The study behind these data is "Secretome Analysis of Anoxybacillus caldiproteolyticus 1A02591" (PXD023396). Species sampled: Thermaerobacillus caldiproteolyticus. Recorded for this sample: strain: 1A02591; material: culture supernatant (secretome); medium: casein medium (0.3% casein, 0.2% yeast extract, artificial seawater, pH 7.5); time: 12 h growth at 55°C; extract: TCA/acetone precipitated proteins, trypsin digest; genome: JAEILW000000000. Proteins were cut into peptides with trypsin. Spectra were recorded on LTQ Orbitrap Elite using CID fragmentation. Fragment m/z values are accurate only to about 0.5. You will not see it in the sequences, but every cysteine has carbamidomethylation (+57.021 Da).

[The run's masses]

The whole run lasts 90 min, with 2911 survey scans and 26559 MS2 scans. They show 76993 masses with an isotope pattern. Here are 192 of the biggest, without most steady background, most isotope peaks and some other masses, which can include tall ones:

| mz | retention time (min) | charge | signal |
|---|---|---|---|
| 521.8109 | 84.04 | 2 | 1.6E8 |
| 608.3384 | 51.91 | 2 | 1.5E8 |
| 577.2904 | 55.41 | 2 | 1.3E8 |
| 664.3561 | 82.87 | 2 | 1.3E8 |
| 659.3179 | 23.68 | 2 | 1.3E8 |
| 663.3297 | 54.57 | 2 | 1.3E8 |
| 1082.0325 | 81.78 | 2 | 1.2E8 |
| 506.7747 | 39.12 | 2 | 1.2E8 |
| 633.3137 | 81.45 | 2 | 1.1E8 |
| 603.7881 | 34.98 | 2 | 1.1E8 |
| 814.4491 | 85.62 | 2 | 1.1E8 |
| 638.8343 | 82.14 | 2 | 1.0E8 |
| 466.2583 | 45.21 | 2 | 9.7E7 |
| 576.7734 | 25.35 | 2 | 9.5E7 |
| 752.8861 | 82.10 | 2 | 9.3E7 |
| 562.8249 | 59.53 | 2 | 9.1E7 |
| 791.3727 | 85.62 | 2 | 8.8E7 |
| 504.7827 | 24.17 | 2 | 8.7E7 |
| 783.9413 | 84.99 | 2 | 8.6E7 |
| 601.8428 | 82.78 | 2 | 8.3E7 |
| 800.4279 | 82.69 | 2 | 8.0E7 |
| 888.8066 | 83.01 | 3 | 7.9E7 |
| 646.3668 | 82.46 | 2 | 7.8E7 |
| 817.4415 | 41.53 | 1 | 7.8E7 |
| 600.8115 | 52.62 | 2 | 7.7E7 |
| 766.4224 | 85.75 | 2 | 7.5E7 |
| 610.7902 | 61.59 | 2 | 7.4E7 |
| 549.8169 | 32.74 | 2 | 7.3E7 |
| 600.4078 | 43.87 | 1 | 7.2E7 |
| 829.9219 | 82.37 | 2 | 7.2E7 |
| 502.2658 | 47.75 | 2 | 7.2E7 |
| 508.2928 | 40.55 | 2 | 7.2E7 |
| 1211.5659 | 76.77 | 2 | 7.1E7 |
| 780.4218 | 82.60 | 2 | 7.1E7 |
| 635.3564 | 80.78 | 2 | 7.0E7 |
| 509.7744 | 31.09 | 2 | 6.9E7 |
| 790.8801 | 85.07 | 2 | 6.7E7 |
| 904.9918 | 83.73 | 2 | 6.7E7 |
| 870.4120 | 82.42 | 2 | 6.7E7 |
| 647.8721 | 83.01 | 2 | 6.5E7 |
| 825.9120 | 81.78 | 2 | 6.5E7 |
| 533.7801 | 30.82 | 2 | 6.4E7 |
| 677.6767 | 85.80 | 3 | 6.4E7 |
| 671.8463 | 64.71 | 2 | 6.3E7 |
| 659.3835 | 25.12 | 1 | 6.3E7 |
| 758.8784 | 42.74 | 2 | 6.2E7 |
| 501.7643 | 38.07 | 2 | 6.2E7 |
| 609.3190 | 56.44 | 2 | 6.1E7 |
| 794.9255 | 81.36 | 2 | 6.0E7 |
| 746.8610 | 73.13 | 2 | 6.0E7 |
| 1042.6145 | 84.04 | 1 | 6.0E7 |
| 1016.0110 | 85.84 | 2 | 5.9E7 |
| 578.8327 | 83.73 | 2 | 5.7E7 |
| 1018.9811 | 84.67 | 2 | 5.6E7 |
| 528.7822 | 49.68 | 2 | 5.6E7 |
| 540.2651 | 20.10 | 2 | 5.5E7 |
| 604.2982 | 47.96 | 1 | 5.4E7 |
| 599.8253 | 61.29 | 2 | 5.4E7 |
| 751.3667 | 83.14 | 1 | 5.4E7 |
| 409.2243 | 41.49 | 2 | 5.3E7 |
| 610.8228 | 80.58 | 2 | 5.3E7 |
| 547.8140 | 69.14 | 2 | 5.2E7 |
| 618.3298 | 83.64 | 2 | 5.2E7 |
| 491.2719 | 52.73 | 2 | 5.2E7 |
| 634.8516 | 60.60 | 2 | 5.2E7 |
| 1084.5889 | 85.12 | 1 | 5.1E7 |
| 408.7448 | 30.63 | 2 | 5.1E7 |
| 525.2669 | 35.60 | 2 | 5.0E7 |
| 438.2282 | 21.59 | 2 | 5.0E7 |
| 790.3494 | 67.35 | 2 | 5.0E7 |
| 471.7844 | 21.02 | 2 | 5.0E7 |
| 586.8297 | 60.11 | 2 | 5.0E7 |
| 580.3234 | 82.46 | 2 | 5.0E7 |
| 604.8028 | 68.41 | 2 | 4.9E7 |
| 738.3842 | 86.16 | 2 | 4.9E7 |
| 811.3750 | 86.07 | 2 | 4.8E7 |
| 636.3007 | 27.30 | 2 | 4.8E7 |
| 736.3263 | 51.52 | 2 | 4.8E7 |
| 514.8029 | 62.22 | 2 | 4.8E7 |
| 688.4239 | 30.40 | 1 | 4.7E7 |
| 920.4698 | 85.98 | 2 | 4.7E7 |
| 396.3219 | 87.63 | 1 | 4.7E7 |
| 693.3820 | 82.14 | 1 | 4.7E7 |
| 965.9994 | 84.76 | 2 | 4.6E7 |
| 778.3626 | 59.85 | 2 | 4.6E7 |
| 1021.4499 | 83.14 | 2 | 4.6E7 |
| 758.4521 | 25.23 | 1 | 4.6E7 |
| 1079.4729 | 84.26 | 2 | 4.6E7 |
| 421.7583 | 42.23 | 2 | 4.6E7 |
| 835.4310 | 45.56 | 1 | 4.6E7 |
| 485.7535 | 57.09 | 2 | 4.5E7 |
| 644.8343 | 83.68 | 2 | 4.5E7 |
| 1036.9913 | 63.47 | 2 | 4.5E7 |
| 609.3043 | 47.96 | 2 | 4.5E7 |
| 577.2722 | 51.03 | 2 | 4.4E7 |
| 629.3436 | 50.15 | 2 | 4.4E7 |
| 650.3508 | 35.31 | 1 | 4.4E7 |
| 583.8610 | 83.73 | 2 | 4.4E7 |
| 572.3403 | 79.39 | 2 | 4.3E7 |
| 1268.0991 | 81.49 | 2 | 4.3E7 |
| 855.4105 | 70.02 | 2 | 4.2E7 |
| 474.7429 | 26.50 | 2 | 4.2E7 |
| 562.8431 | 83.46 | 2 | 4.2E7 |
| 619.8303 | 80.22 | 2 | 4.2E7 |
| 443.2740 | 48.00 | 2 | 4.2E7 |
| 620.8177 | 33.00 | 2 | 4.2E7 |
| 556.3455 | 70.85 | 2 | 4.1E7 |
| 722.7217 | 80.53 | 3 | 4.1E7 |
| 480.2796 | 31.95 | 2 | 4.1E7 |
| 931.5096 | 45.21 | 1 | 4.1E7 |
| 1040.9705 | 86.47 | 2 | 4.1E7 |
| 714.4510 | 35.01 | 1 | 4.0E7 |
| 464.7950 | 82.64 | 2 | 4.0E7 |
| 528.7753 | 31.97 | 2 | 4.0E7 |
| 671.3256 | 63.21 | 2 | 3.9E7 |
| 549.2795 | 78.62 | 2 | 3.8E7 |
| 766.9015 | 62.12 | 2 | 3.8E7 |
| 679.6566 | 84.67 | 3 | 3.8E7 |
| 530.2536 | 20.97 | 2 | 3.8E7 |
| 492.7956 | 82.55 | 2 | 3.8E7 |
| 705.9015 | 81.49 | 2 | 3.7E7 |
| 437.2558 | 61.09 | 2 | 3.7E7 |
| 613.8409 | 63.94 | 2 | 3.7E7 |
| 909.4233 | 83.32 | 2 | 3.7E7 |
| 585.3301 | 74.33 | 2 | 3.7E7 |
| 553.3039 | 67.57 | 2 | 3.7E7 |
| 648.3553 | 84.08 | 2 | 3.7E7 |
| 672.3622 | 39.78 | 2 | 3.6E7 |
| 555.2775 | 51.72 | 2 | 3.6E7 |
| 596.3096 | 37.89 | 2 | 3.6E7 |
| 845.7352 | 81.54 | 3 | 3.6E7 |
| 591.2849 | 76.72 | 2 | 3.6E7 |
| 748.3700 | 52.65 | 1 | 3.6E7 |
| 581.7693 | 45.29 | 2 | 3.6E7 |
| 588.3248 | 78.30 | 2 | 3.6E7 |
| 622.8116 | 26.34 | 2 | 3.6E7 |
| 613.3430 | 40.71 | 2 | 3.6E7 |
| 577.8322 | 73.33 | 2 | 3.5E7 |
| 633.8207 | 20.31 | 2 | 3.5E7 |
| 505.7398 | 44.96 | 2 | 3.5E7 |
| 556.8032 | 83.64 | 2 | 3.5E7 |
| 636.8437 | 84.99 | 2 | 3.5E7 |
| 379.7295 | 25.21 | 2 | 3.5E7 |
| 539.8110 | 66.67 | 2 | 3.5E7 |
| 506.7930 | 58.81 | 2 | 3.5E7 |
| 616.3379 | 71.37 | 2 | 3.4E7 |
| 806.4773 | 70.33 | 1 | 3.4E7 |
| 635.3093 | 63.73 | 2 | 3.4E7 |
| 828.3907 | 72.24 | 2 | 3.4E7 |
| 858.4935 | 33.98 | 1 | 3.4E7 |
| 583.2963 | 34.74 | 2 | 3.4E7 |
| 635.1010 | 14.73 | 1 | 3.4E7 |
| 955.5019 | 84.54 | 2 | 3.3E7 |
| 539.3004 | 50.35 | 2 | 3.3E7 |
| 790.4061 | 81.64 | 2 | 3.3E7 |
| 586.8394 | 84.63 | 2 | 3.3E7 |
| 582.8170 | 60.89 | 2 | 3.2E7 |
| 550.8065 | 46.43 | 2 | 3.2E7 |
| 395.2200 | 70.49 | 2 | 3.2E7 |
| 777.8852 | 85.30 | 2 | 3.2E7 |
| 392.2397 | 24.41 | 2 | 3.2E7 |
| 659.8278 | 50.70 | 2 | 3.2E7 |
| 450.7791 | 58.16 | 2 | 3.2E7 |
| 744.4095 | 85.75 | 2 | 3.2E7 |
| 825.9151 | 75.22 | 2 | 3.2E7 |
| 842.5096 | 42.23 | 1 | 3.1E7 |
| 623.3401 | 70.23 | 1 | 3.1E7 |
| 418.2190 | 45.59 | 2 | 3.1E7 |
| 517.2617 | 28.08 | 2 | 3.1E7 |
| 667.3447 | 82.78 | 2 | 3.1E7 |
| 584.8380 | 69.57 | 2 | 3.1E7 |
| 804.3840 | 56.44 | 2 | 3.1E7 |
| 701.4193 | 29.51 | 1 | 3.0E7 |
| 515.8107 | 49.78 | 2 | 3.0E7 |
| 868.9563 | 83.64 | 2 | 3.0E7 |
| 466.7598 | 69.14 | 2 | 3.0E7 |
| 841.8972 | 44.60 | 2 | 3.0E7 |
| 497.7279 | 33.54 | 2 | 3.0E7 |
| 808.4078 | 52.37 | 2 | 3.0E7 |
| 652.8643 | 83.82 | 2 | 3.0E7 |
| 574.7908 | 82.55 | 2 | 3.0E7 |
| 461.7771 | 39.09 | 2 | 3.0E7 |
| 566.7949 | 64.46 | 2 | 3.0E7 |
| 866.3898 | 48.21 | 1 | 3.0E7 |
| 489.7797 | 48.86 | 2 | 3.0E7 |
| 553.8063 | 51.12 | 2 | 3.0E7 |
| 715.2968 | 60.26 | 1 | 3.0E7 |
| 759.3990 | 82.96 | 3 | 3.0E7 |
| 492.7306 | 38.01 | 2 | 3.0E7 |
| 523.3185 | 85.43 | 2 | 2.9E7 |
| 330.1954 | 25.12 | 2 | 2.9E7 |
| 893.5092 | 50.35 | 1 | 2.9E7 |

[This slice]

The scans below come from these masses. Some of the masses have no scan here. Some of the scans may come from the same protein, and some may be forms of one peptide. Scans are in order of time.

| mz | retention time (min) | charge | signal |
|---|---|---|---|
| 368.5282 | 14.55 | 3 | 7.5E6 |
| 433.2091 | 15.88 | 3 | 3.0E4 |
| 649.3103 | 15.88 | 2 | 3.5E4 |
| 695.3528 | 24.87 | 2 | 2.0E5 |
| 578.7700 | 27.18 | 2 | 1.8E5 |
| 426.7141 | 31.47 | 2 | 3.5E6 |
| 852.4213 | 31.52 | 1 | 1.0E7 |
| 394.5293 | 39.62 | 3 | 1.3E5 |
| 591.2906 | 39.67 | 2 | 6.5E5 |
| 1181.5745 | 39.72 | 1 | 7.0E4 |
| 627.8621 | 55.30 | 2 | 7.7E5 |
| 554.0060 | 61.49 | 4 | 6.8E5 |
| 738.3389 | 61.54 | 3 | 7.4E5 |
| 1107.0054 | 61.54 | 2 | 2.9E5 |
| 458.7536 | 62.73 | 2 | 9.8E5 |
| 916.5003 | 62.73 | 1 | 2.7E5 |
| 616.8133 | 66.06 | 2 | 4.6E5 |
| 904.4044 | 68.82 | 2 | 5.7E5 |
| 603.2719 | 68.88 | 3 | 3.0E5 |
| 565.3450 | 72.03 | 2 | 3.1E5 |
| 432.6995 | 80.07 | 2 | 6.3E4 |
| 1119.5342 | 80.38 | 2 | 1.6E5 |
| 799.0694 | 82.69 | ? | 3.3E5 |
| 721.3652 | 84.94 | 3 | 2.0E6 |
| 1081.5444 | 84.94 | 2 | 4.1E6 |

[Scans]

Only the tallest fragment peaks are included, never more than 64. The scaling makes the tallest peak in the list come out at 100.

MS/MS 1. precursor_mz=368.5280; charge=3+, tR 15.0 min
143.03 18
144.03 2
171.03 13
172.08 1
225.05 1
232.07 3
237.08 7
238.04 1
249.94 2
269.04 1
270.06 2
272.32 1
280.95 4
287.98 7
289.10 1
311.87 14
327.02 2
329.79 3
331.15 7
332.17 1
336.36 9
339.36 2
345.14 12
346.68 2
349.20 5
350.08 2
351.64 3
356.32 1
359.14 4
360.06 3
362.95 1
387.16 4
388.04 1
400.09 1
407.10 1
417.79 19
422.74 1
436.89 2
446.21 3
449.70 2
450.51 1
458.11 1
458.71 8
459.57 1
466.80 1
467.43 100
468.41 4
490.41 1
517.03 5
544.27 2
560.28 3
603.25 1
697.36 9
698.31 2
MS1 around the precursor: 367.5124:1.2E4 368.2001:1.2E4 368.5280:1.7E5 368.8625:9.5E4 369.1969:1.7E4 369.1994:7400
What each peak is: none
Candidates, best first: no peptide assigned

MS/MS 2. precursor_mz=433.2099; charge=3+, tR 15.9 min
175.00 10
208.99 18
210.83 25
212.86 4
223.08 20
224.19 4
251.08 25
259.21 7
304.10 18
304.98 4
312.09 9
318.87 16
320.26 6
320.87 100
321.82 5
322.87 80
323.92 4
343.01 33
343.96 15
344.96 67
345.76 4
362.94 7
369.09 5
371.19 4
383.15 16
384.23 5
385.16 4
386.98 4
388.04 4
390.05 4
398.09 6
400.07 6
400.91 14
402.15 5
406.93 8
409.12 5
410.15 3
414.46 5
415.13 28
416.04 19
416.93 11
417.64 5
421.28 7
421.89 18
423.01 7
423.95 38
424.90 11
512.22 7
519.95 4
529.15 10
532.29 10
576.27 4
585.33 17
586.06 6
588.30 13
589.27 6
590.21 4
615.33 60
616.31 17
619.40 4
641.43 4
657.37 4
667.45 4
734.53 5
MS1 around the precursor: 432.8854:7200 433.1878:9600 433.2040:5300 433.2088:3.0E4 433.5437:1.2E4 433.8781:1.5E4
What each peak is: a(3) = 343.01, y(10)^2+ = 585.33, y(3) = 383.15, y(9)^2+ = 529.15, y(1) = 175.00, y(2) = 312.09, y(4) = 512.22, y(3) isotope = 384.23, b(3) = 371.19, y(5) = 641.43, b(6) = 657.37
Candidates, best first:
* KLEDGNEEAHR - near certain, 99%

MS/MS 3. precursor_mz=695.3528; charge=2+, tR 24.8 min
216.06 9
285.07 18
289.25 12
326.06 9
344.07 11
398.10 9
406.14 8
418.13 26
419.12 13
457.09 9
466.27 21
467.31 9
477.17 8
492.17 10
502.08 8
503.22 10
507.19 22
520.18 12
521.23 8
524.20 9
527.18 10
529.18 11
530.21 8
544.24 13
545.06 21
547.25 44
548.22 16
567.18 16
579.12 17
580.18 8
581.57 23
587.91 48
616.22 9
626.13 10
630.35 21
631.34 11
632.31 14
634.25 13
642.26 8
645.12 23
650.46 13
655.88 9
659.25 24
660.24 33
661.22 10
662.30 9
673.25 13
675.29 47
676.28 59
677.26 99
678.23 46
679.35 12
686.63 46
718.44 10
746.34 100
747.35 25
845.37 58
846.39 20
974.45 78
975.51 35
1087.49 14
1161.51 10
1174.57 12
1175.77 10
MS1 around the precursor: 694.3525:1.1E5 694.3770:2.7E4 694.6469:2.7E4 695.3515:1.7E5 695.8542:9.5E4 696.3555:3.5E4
What each peak is: y(6) = 746.34, y(8) = 974.45, y(7) = 845.37, y(10)^2+ = 587.91, y(5) = 675.29, prec-H2O^2+ = 686.63, y(4) = 547.25, y(8) isotope = 975.51, y(3) = 418.13, y(6) isotope = 747.35, b(5) = 545.06, y(7) isotope = 846.39, b(3)-H2O = 285.07, y(4) isotope = 548.22, y(9) = 1087.49, y(9)^2+ or b(10)^2+ = 544.24, y(10) = 1174.57, y(4)-H2O = 529.18, b(5)-H2O = 527.18, y(10) isotope = 1175.77, b(4)-H2O = 398.10, b(2) = 216.06
Candidates, best first:
* TNSIEVAKENER - near certain, 99%

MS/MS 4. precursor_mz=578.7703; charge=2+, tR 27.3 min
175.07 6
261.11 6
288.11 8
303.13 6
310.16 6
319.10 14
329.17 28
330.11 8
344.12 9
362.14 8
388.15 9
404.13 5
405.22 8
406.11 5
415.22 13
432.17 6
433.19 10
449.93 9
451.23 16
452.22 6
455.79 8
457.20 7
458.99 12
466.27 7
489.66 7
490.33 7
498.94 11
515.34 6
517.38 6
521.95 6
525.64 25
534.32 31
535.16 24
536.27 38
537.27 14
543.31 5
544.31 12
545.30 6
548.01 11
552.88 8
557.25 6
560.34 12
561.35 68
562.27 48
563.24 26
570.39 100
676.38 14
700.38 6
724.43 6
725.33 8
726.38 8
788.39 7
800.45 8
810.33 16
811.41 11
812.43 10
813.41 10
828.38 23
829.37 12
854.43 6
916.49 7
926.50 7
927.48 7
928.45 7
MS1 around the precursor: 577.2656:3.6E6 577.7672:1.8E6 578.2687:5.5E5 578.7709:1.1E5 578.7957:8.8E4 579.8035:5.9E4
What each peak is: none
Candidates, best first: no peptide assigned

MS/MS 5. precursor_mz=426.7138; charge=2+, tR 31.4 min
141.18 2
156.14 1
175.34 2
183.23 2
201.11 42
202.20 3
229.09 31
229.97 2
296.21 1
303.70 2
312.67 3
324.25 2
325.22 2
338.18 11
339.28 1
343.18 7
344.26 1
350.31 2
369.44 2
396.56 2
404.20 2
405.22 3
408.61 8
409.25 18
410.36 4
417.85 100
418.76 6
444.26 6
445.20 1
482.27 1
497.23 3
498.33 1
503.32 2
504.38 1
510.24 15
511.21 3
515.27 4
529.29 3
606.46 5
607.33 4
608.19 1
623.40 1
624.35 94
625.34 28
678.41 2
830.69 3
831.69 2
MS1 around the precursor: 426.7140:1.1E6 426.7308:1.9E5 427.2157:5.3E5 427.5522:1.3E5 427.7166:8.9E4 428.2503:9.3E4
What each peak is: prec-H2O^2+ = 417.85, y(5) = 624.35, a(2) = 201.11, b(2) = 229.09, y(5) isotope = 625.34, y(3) = 409.25, y(4) = 510.24, y(2) = 338.18, b(3) = 343.18, b(4) = 444.26, y(5)-H2O = 606.46, b(5) = 515.27, y(3) isotope = 410.36, b(5)-H2O = 497.23, y(4) isotope = 511.21, y(5)^2+ = 312.67, b(6) = 678.41, y(5)-H2O^2+ = 303.70, b(4) isotope = 445.20
Candidates, best first:
* DINTAYR - near certain, 99%

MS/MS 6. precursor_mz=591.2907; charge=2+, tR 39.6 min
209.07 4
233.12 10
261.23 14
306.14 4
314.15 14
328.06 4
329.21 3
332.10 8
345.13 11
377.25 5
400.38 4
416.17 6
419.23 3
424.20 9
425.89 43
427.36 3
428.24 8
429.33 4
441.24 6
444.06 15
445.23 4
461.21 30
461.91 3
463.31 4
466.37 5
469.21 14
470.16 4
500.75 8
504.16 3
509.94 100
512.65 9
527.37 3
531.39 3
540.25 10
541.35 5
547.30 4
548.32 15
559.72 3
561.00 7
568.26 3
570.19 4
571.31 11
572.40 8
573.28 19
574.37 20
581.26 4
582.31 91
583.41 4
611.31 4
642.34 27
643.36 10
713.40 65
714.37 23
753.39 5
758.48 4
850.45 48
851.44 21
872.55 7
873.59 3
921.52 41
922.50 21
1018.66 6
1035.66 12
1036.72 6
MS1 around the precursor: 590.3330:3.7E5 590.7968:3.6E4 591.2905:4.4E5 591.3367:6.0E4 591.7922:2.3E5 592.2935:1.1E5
What each peak is: y(10)^2+ = 509.94, prec-H2O^2+ = 582.31, y(7) = 713.40, y(8) = 850.45, y(8)^2+ = 425.89, y(9) = 921.52, y(9)^2+ = 461.21, y(6) = 642.34, y(7) isotope = 714.37, y(9) isotope = 922.50, y(8) isotope = 851.44, b(2) = 261.23, b(3)-H2O = 314.15, b(4) = 469.21, y(5) = 571.31, b(5) = 540.25, a(2) = 233.12, y(6) isotope = 643.36, y(4) = 424.20, b(3) = 332.10, b(9) = 872.55, a(4) = 441.24, y(10) = 1018.66, b(6) = 611.31, b(7) = 758.48, b(4) isotope = 470.16, b(9) isotope = 873.59
Candidates, best first:
* YPAHAAFGGYK - near certain, 99%

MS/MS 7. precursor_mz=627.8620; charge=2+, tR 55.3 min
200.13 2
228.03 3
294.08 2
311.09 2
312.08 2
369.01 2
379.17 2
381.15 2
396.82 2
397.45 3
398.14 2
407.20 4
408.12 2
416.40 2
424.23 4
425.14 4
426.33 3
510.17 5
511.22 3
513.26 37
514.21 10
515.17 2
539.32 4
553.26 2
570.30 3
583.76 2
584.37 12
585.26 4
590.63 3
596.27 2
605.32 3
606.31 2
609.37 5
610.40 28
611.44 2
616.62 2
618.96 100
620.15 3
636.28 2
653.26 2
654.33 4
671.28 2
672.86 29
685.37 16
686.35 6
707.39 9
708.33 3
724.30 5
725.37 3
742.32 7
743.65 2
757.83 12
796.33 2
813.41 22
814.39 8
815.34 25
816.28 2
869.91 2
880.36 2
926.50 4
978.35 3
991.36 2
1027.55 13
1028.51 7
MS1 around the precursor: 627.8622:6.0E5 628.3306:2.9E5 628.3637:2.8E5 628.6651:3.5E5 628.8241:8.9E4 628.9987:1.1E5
What each peak is: prec-H2O^2+ = 618.96, y(4) = 513.26, y(7) = 813.41, y(6) = 685.37, y(9) = 1027.55, y(5) = 584.37, y(4) isotope = 514.21, y(7) isotope = 814.39, b(7) = 742.32, y(9) isotope = 1028.51, y(6) isotope = 686.35, b(7)-H2O = 724.30, y(8) = 926.50, b(4)-NH3 = 425.14, y(5) isotope = 585.26, y(7)^2+ = 407.20, b(6)-NH3 = 654.33, b(4)-H2O = 424.23, b(5) = 570.30, b(2) = 228.03, y(7)-NH3 = 796.33, b(3)-H2O = 311.09, a(2) = 200.13, b(5)-NH3 = 553.26
Candidates, best first:
* QVTIQTAPQIR - near certain, 99%

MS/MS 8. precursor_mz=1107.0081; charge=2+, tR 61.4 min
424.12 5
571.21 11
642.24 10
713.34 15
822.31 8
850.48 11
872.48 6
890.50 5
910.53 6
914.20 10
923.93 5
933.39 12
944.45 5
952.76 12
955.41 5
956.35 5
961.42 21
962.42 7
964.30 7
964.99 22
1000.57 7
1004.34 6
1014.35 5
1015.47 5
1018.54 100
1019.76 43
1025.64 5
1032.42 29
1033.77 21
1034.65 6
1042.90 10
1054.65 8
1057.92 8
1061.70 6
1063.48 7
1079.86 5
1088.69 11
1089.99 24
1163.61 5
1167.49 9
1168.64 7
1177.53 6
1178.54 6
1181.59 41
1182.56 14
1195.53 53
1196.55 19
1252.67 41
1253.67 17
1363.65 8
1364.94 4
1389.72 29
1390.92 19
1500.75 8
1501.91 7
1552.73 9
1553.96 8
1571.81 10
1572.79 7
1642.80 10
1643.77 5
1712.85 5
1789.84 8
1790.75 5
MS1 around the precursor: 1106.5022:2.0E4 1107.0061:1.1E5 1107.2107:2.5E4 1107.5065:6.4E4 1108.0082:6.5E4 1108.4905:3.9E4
Compared with scan 6, the neutral mass is about 1031.43 Da heavier. Shared peaks include that scan's y(4), y(5), y(6), y(7), y(8) and y(10). Moved by the same mass: that scan's b(3) to 1363.65 (b(11) here), b(4) to 1500.75 (b(12) here), b(5) to 1571.81 (b(13) here), b(6) to 1642.80 (b(14) here), b(7) to 1789.84 (b(15) here).
What each peak is: y(10) = 1018.54, b(9) = 1195.53, y(11) = 1181.59, y(12) = 1252.67, y(13) = 1389.72, b(8) = 1032.42, b(7) = 961.42, b(9) isotope = 1196.55, y(13) isotope = 1390.92, y(12) isotope = 1253.67, y(7) = 713.34, y(11) isotope = 1182.56, a(7) = 933.39, y(8) = 850.48, y(5) = 571.21, y(6) = 642.24, y(16)^2+ = 914.20, b(14) = 1642.80, b(13) = 1571.81, y(14) = 1552.73, a(9) = 1167.49, b(15) = 1789.84, b(12) = 1500.75, b(11) = 1363.65, y(10)-H2O = 1000.57, b(13) isotope = 1572.79, b(7) isotope = 962.42, b(12) isotope = 1501.91, b(9)-NH3 = 1178.54, b(9)-H2O = 1177.53, a(8) = 1004.34, y(11)-H2O = 1163.61, y(4) = 424.12, b(16)^2+ = 923.93, b(8)-NH3 = 1015.47, b(8)-H2O = 1014.35, b(7)-NH3 = 944.45, b(15) isotope = 1790.75, b(14) isotope = 1643.77, y(17)-H2O^2+ = 955.41, y(15) = 1712.85
Candidates, best first:
* VWTNCYHAYPAHAAFGGYK - near certain, 99%

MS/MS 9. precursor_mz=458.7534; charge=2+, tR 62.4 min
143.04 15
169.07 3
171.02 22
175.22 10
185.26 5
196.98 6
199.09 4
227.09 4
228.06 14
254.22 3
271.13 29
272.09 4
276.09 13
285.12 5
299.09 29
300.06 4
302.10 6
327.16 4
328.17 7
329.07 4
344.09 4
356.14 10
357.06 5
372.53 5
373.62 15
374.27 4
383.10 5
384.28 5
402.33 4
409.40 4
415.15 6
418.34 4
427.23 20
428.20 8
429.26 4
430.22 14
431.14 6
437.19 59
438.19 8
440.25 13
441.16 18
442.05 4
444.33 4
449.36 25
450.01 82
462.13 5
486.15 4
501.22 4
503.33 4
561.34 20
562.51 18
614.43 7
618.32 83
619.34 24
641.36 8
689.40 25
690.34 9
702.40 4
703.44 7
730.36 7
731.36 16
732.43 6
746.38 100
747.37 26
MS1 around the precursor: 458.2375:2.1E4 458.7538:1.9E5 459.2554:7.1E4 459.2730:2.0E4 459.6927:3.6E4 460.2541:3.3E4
What each peak is: y(7) = 746.38, y(5) = 618.32, prec-H2O^2+ = 450.01, b(6)-H2O = 437.19, a(4) = 271.13, b(4) = 299.09, y(7) isotope = 747.37, y(6) = 689.40, y(5) isotope = 619.34, b(2) = 171.02, y(4) = 561.34, a(6) = 427.23, y(7)^2+ = 373.62, a(2) = 143.04, b(3) = 228.06, y(8)^2+ = 430.22, y(2) = 276.09, b(5) = 356.14, y(1) = 175.22, y(6) isotope = 690.34, b(7) = 641.36, b(6)-H2O isotope = 438.19, a(5) = 328.17, y(3) = 462.13
Candidates, best first:
* GLGAGVWTR - near certain, 99%

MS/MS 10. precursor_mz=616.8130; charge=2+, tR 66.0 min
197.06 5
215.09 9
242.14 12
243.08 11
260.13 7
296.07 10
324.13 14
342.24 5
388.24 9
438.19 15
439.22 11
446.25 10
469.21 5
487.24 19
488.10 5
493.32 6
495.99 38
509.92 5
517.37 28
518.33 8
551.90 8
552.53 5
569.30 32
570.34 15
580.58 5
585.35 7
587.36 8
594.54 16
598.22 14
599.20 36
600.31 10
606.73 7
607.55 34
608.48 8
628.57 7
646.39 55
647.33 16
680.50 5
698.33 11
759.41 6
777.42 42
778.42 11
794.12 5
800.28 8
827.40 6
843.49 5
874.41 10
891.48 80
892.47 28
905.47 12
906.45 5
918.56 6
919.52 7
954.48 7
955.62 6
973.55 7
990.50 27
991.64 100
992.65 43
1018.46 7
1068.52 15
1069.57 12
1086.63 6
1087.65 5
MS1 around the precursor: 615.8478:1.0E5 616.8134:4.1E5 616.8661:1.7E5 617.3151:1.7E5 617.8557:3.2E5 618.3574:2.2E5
What each peak is: y(7) = 891.48, y(5) = 646.39, y(6) = 777.42, y(8)^2+ = 495.99, prec-H2O^2+ = 607.55, b(5)-H2O = 569.30, y(4) = 517.37, y(7) isotope = 892.47, y(8) = 990.50, y(5) isotope = 647.33, b(4)-H2O = 438.19, b(9)-H2O = 1068.52, b(3)-H2O or y(5)^2+ = 324.13, y(2)-H2O = 242.14, b(6)-H2O = 698.33, y(6) isotope = 778.42, y(7)-NH3 = 874.41, y(7)^2+ = 446.25, y(3) = 388.24, a(2) = 215.09, y(4) isotope = 518.33, b(5) = 587.36, y(2) = 260.13, y(6)-H2O = 759.41, b(7)-H2O = 827.40, y(9)^2+ = 552.53, b(3) = 342.24
Candidates, best first:
* ELVNMEEQLK - near certain, 99%

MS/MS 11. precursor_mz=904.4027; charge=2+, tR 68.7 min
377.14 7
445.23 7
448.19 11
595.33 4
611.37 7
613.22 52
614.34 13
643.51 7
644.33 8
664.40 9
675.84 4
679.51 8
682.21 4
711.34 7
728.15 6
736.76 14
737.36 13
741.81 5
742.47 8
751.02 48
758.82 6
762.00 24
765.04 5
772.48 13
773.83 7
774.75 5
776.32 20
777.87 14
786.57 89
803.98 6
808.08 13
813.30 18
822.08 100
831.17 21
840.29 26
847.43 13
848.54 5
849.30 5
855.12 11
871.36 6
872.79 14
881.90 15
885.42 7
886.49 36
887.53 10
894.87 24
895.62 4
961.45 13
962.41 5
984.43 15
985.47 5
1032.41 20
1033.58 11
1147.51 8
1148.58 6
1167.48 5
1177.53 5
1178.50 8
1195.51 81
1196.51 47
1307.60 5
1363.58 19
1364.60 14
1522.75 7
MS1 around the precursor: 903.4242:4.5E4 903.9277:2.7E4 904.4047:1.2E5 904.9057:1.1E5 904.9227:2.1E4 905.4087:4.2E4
Against scan 8, the neutral mass is about 405.21 Da lighter. Shared peaks include scan 8's b(7), b(8), b(9) and b(11). Moved by the same mass: scan 8's y(8) to 445.23 (y(4) here), y(10) to 613.22 (y(6) here), y(11) to 776.32 (y(7) here), y(12) to 847.43 (y(8) here), y(13) to 984.43 (y(9) here).
What each peak is: b(14)^2+ = 822.08, b(13)^2+ = 786.57, b(9) = 1195.51, y(6) = 613.22, b(12)^2+ = 751.02, b(9) isotope = 1196.51, y(13)^2+ = 762.00, b(8) = 1032.41, y(7) = 776.32, b(11) = 1363.58, y(9) = 984.43, b(11) isotope = 1364.60, b(7) = 961.45, y(8) = 847.43, y(6) isotope = 614.34, b(8) isotope = 1033.58, y(14)^2+ = 855.12, y(10) = 1147.51, b(9)-NH3 = 1178.50, b(5)-NH3 = 644.33, y(12)^2+ = 711.34, y(13) = 1522.75, y(4) = 445.23, y(10) isotope = 1148.58, y(9) isotope = 985.47, y(8) isotope = 848.54, a(9) = 1167.48, y(11) = 1307.60, b(9)-H2O = 1177.53, b(7) isotope = 962.41, prec-H2O^2+ = 895.62, y(6)-H2O = 595.33
Candidates, best first:
* VWTNCYHAYPAHAAF - near certain, 99%

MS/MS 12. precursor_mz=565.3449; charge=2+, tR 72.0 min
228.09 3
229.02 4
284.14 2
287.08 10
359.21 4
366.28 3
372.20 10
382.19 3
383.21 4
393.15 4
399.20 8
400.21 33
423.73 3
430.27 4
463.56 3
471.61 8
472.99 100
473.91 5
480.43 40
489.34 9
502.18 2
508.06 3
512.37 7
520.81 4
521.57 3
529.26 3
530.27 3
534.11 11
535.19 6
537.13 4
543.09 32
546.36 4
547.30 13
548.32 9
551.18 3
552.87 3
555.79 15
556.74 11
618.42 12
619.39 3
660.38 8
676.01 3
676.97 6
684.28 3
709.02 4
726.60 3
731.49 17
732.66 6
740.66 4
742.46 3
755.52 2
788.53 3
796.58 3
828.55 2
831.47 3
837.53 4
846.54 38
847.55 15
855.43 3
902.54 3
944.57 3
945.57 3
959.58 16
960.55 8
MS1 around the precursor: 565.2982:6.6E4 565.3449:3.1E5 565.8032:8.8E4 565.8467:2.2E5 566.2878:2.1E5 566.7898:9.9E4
What each peak is: y(8)^2+ = 480.43, y(7) = 846.54, y(6) = 731.49, y(8) = 959.58, y(7) isotope = 847.55, y(5) = 618.42, y(4) = 489.34, b(4) = 399.20, y(8) isotope = 960.55, b(5) = 512.37, y(6) isotope = 732.66, b(8)-H2O = 837.53, y(7)^2+ = 423.73, y(5) isotope = 619.39, b(8) = 855.43, y(6)^2+ = 366.28, b(7) = 742.46, b(3) = 284.14, y(7)-H2O = 828.55
Candidates, best first:
* GLIDIETLKK - near certain, 99%

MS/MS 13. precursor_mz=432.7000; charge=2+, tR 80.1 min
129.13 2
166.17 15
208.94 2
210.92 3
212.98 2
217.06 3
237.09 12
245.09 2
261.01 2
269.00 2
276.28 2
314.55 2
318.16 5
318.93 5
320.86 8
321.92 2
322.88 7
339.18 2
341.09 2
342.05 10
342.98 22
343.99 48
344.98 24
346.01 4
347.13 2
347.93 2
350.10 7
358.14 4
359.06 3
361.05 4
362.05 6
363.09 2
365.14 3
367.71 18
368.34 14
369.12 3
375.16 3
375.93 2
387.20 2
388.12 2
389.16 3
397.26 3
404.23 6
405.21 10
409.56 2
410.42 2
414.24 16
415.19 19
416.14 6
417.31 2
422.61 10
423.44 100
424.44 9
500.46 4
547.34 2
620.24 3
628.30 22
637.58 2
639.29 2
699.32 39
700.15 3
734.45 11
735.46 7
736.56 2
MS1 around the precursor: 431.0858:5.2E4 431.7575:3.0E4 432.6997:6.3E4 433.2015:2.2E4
What each peak is: none
Candidates, best first: not identified

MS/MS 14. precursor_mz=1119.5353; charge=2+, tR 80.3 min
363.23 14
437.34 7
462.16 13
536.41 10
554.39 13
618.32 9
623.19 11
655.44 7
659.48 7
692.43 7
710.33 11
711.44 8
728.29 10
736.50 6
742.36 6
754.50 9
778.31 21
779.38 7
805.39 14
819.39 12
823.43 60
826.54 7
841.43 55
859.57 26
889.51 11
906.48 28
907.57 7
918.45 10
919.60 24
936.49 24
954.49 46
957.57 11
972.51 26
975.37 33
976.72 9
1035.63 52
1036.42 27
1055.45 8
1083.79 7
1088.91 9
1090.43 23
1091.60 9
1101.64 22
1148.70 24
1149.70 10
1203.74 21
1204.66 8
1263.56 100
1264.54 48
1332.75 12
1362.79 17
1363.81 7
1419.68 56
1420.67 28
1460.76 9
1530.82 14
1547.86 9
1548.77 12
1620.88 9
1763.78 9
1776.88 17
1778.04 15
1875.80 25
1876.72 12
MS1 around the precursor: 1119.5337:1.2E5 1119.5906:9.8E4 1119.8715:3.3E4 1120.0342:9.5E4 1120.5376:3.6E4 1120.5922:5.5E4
What each peak is: y(11) = 1263.56, y(13) = 1419.68, y(9) = 1035.63, y(11) isotope = 1264.54, b(9) = 975.37, y(8) = 906.48, y(13) isotope = 1420.67, b(8)-NH3 = 859.57, b(17) = 1875.80, y(10) = 1148.70, b(10) = 1090.43, b(11) = 1203.74, y(7) = 778.31, y(12) = 1362.79, b(16) = 1776.88, b(16) isotope = 1778.04, y(14)-NH3 = 1530.82, y(3) = 363.23, y(4) = 462.16, b(12) = 1332.75, b(17) isotope = 1876.72, b(7) = 819.39, y(13)^2+ = 710.33, b(9)-H2O = 957.57, y(8)-NH3 = 889.51, y(10) isotope = 1149.70, y(14) = 1547.86, b(13) = 1460.76, y(16) = 1763.78, y(6) = 618.32, b(14) = 1620.88, b(10) isotope = 1091.60, b(11) isotope = 1204.66, y(8) isotope = 907.57, y(7) isotope = 779.38, y(12) isotope = 1363.81
Candidates, best first:
* VFIDSEQGVDIEQCGVVSEK - near certain, 99%

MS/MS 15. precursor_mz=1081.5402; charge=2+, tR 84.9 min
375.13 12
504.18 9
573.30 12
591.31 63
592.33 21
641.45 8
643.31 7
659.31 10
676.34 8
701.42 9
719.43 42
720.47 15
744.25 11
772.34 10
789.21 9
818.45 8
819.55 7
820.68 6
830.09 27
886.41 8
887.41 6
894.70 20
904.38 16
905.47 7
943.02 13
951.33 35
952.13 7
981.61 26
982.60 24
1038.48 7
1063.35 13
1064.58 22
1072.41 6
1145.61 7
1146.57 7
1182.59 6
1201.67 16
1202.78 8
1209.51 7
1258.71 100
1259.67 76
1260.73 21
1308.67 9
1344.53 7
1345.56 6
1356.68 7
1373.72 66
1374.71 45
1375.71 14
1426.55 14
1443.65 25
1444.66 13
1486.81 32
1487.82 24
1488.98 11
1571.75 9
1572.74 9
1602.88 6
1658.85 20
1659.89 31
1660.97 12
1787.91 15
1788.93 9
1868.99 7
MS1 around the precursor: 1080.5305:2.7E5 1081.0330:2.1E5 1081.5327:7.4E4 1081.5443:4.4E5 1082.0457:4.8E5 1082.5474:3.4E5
What each peak is: y(11) = 1258.71, y(11) isotope = 1259.67, y(12) = 1373.72, y(5) = 591.31, y(12) isotope = 1374.71, y(6) = 719.43, y(17)^2+ = 951.33, y(13) = 1486.81, y(15)^2+ = 830.09, y(8) = 981.61, b(13) = 1443.65, y(13) isotope = 1487.82, y(5) isotope = 592.33, y(15) = 1658.85, y(16)^2+ = 894.70, b(8) = 904.38, y(10) = 1201.67, y(6) isotope = 720.47, y(16) = 1787.91, b(13)-NH3 = 1426.55, b(13) isotope = 1444.66, y(5)-H2O or y(9)^2+ = 573.30, b(3) = 375.13, y(13)^2+ = 744.25, b(6)-NH3 = 659.31, b(7)-NH3 = 772.34, b(4) = 504.18, b(14) isotope = 1572.74, y(6)-H2O = 701.42, b(14) = 1571.75, y(16) isotope = 1788.93, y(7) = 818.45, b(6) = 676.34, y(10) isotope = 1202.78, b(8)-H2O = 886.41, b(12) = 1344.53, b(8) isotope = 905.47, y(12)-NH3 = 1356.68, b(17) = 1868.99, prec-H2O^2+ = 1072.41, b(12) isotope = 1345.56
Candidates, best first:
* NFLEGDLN[Deamidated]GGYYVKPTVFK - near certain, 99%

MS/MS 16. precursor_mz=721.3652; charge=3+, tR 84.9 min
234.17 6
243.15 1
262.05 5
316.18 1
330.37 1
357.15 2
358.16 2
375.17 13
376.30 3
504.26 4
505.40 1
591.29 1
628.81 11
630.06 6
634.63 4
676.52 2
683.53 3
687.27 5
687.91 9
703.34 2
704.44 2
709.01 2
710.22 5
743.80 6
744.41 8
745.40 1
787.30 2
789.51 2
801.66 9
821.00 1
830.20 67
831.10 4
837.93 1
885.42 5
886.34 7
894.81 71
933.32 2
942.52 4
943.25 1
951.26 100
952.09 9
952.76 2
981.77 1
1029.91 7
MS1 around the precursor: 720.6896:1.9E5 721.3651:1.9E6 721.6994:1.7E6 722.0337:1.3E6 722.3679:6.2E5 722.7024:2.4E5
The same neutral mass as scan 15, in a different charge state and at about the same time. The peaks in common include that scan's b(3), b(4), y(13)^2+, y(15)^2+, y(16)^2+ and y(17)^2+.
What each peak is: y(17)^2+ = 951.26, y(16)^2+ = 894.81, y(15)^2+ = 830.20, b(3) = 375.17, y(17)-NH3^3+ or y(17)-H2O^3+ = 628.81, y(14)^2+ = 801.66, b(8)-H2O = 886.34, y(13)^2+ = 743.80, a(2) = 234.17, y(11)^2+ = 630.06, y(12)^2+ = 687.27, b(2) = 262.05, y(17)^3+ = 634.63, b(4) = 504.26, y(18)^3+ = 683.53, b(3) isotope = 376.30, b(3)-NH3 = 358.16, b(4) isotope = 505.40
Candidates, best first:
* NFLEGDLN[Deamidated]GGYYVKPTVFK - very likely, 90%

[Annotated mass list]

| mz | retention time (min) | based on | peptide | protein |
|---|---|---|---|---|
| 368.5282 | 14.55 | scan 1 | unknown | - |
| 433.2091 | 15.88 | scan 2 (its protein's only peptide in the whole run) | KLEDGNEEAHR | argS (rests on one peptide) |
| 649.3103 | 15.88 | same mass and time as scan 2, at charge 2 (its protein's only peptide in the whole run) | KLEDGNEEAHR | argS (rests on one peptide) |
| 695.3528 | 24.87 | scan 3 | TNSIEVAKENER | Uncharacterized protein YaaN involved in tellurite resistance (A0A7V9Z6X7) |
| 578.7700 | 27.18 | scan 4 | unknown | - |
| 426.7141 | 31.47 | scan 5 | DINTAYR | Putative aldehyde dehydrogenase AldA (A0A7W0BY09) |
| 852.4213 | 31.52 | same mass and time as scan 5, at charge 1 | DINTAYR | Putative aldehyde dehydrogenase AldA (A0A7W0BY09) |
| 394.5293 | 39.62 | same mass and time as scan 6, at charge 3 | YPAHAAFGGYK | Putative aldehyde dehydrogenase AldA (A0A7W0BY09) |
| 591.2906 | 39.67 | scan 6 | YPAHAAFGGYK | Putative aldehyde dehydrogenase AldA (A0A7W0BY09) |
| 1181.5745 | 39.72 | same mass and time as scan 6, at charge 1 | YPAHAAFGGYK | Putative aldehyde dehydrogenase AldA (A0A7W0BY09) |
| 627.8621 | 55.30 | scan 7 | QVTIQTAPQIR | Uncharacterized protein YaaN involved in tellurite resistance (A0A7V9Z6X7) |
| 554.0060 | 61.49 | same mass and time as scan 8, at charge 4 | VWTNCYHAYPAHAAFGGYK | Putative aldehyde dehydrogenase AldA (A0A7W0BY09) |
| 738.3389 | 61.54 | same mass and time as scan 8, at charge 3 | VWTNCYHAYPAHAAFGGYK | Putative aldehyde dehydrogenase AldA (A0A7W0BY09) |
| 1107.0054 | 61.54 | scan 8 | VWTNCYHAYPAHAAFGGYK | Putative aldehyde dehydrogenase AldA (A0A7W0BY09) |
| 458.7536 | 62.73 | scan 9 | GLGAGVWTR | Putative aldehyde dehydrogenase AldA (A0A7W0BY09) |
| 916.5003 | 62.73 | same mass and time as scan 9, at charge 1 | GLGAGVWTR | Putative aldehyde dehydrogenase AldA (A0A7W0BY09) |
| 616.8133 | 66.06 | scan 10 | ELVNMEEQLK | Uncharacterized protein YaaN involved in tellurite resistance (A0A7V9Z6X7) |
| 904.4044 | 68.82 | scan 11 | VWTNCYHAYPAHAAF | Putative aldehyde dehydrogenase AldA (A0A7W0BY09) |
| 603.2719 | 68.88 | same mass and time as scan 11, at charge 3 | VWTNCYHAYPAHAAF | Putative aldehyde dehydrogenase AldA (A0A7W0BY09) |
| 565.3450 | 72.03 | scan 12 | GLIDIETLKK | Uncharacterized protein YaaN involved in tellurite resistance (A0A7V9Z6X7) |
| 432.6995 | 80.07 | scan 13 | unknown | - |
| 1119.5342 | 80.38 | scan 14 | VFIDSEQGVDIEQCGVVSEK | rimP |
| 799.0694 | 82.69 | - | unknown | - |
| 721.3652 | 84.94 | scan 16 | NFLEGDLN[Deamidated]GGYYVKPTVFK | Putative aldehyde dehydrogenase AldA (A0A7W0BY09) |
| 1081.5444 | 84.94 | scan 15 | NFLEGDLN[Deamidated]GGYYVKPTVFK | Putative aldehyde dehydrogenase AldA (A0A7W0BY09) |

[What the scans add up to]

- Scans 3, 7, 10 and 12: 4 peptides of Uncharacterized protein YaaN involved in tellurite resistance (HNR31_001970, A0A7V9Z6X7, Thermaerobacillus caldiproteolyticus). These scans cover residues 253-263, 327-348 and 377-386 of its 396 residues.
- Scans 5, 6, 8, 9, 11, 15 and 16: 6 peptides of Putative aldehyde dehydrogenase AldA (HNR31_001308, A0A7W0BY09, Thermaerobacillus caldiproteolyticus). These scans cover residues 373-391, 429-444 and 454-472 of its 506 residues.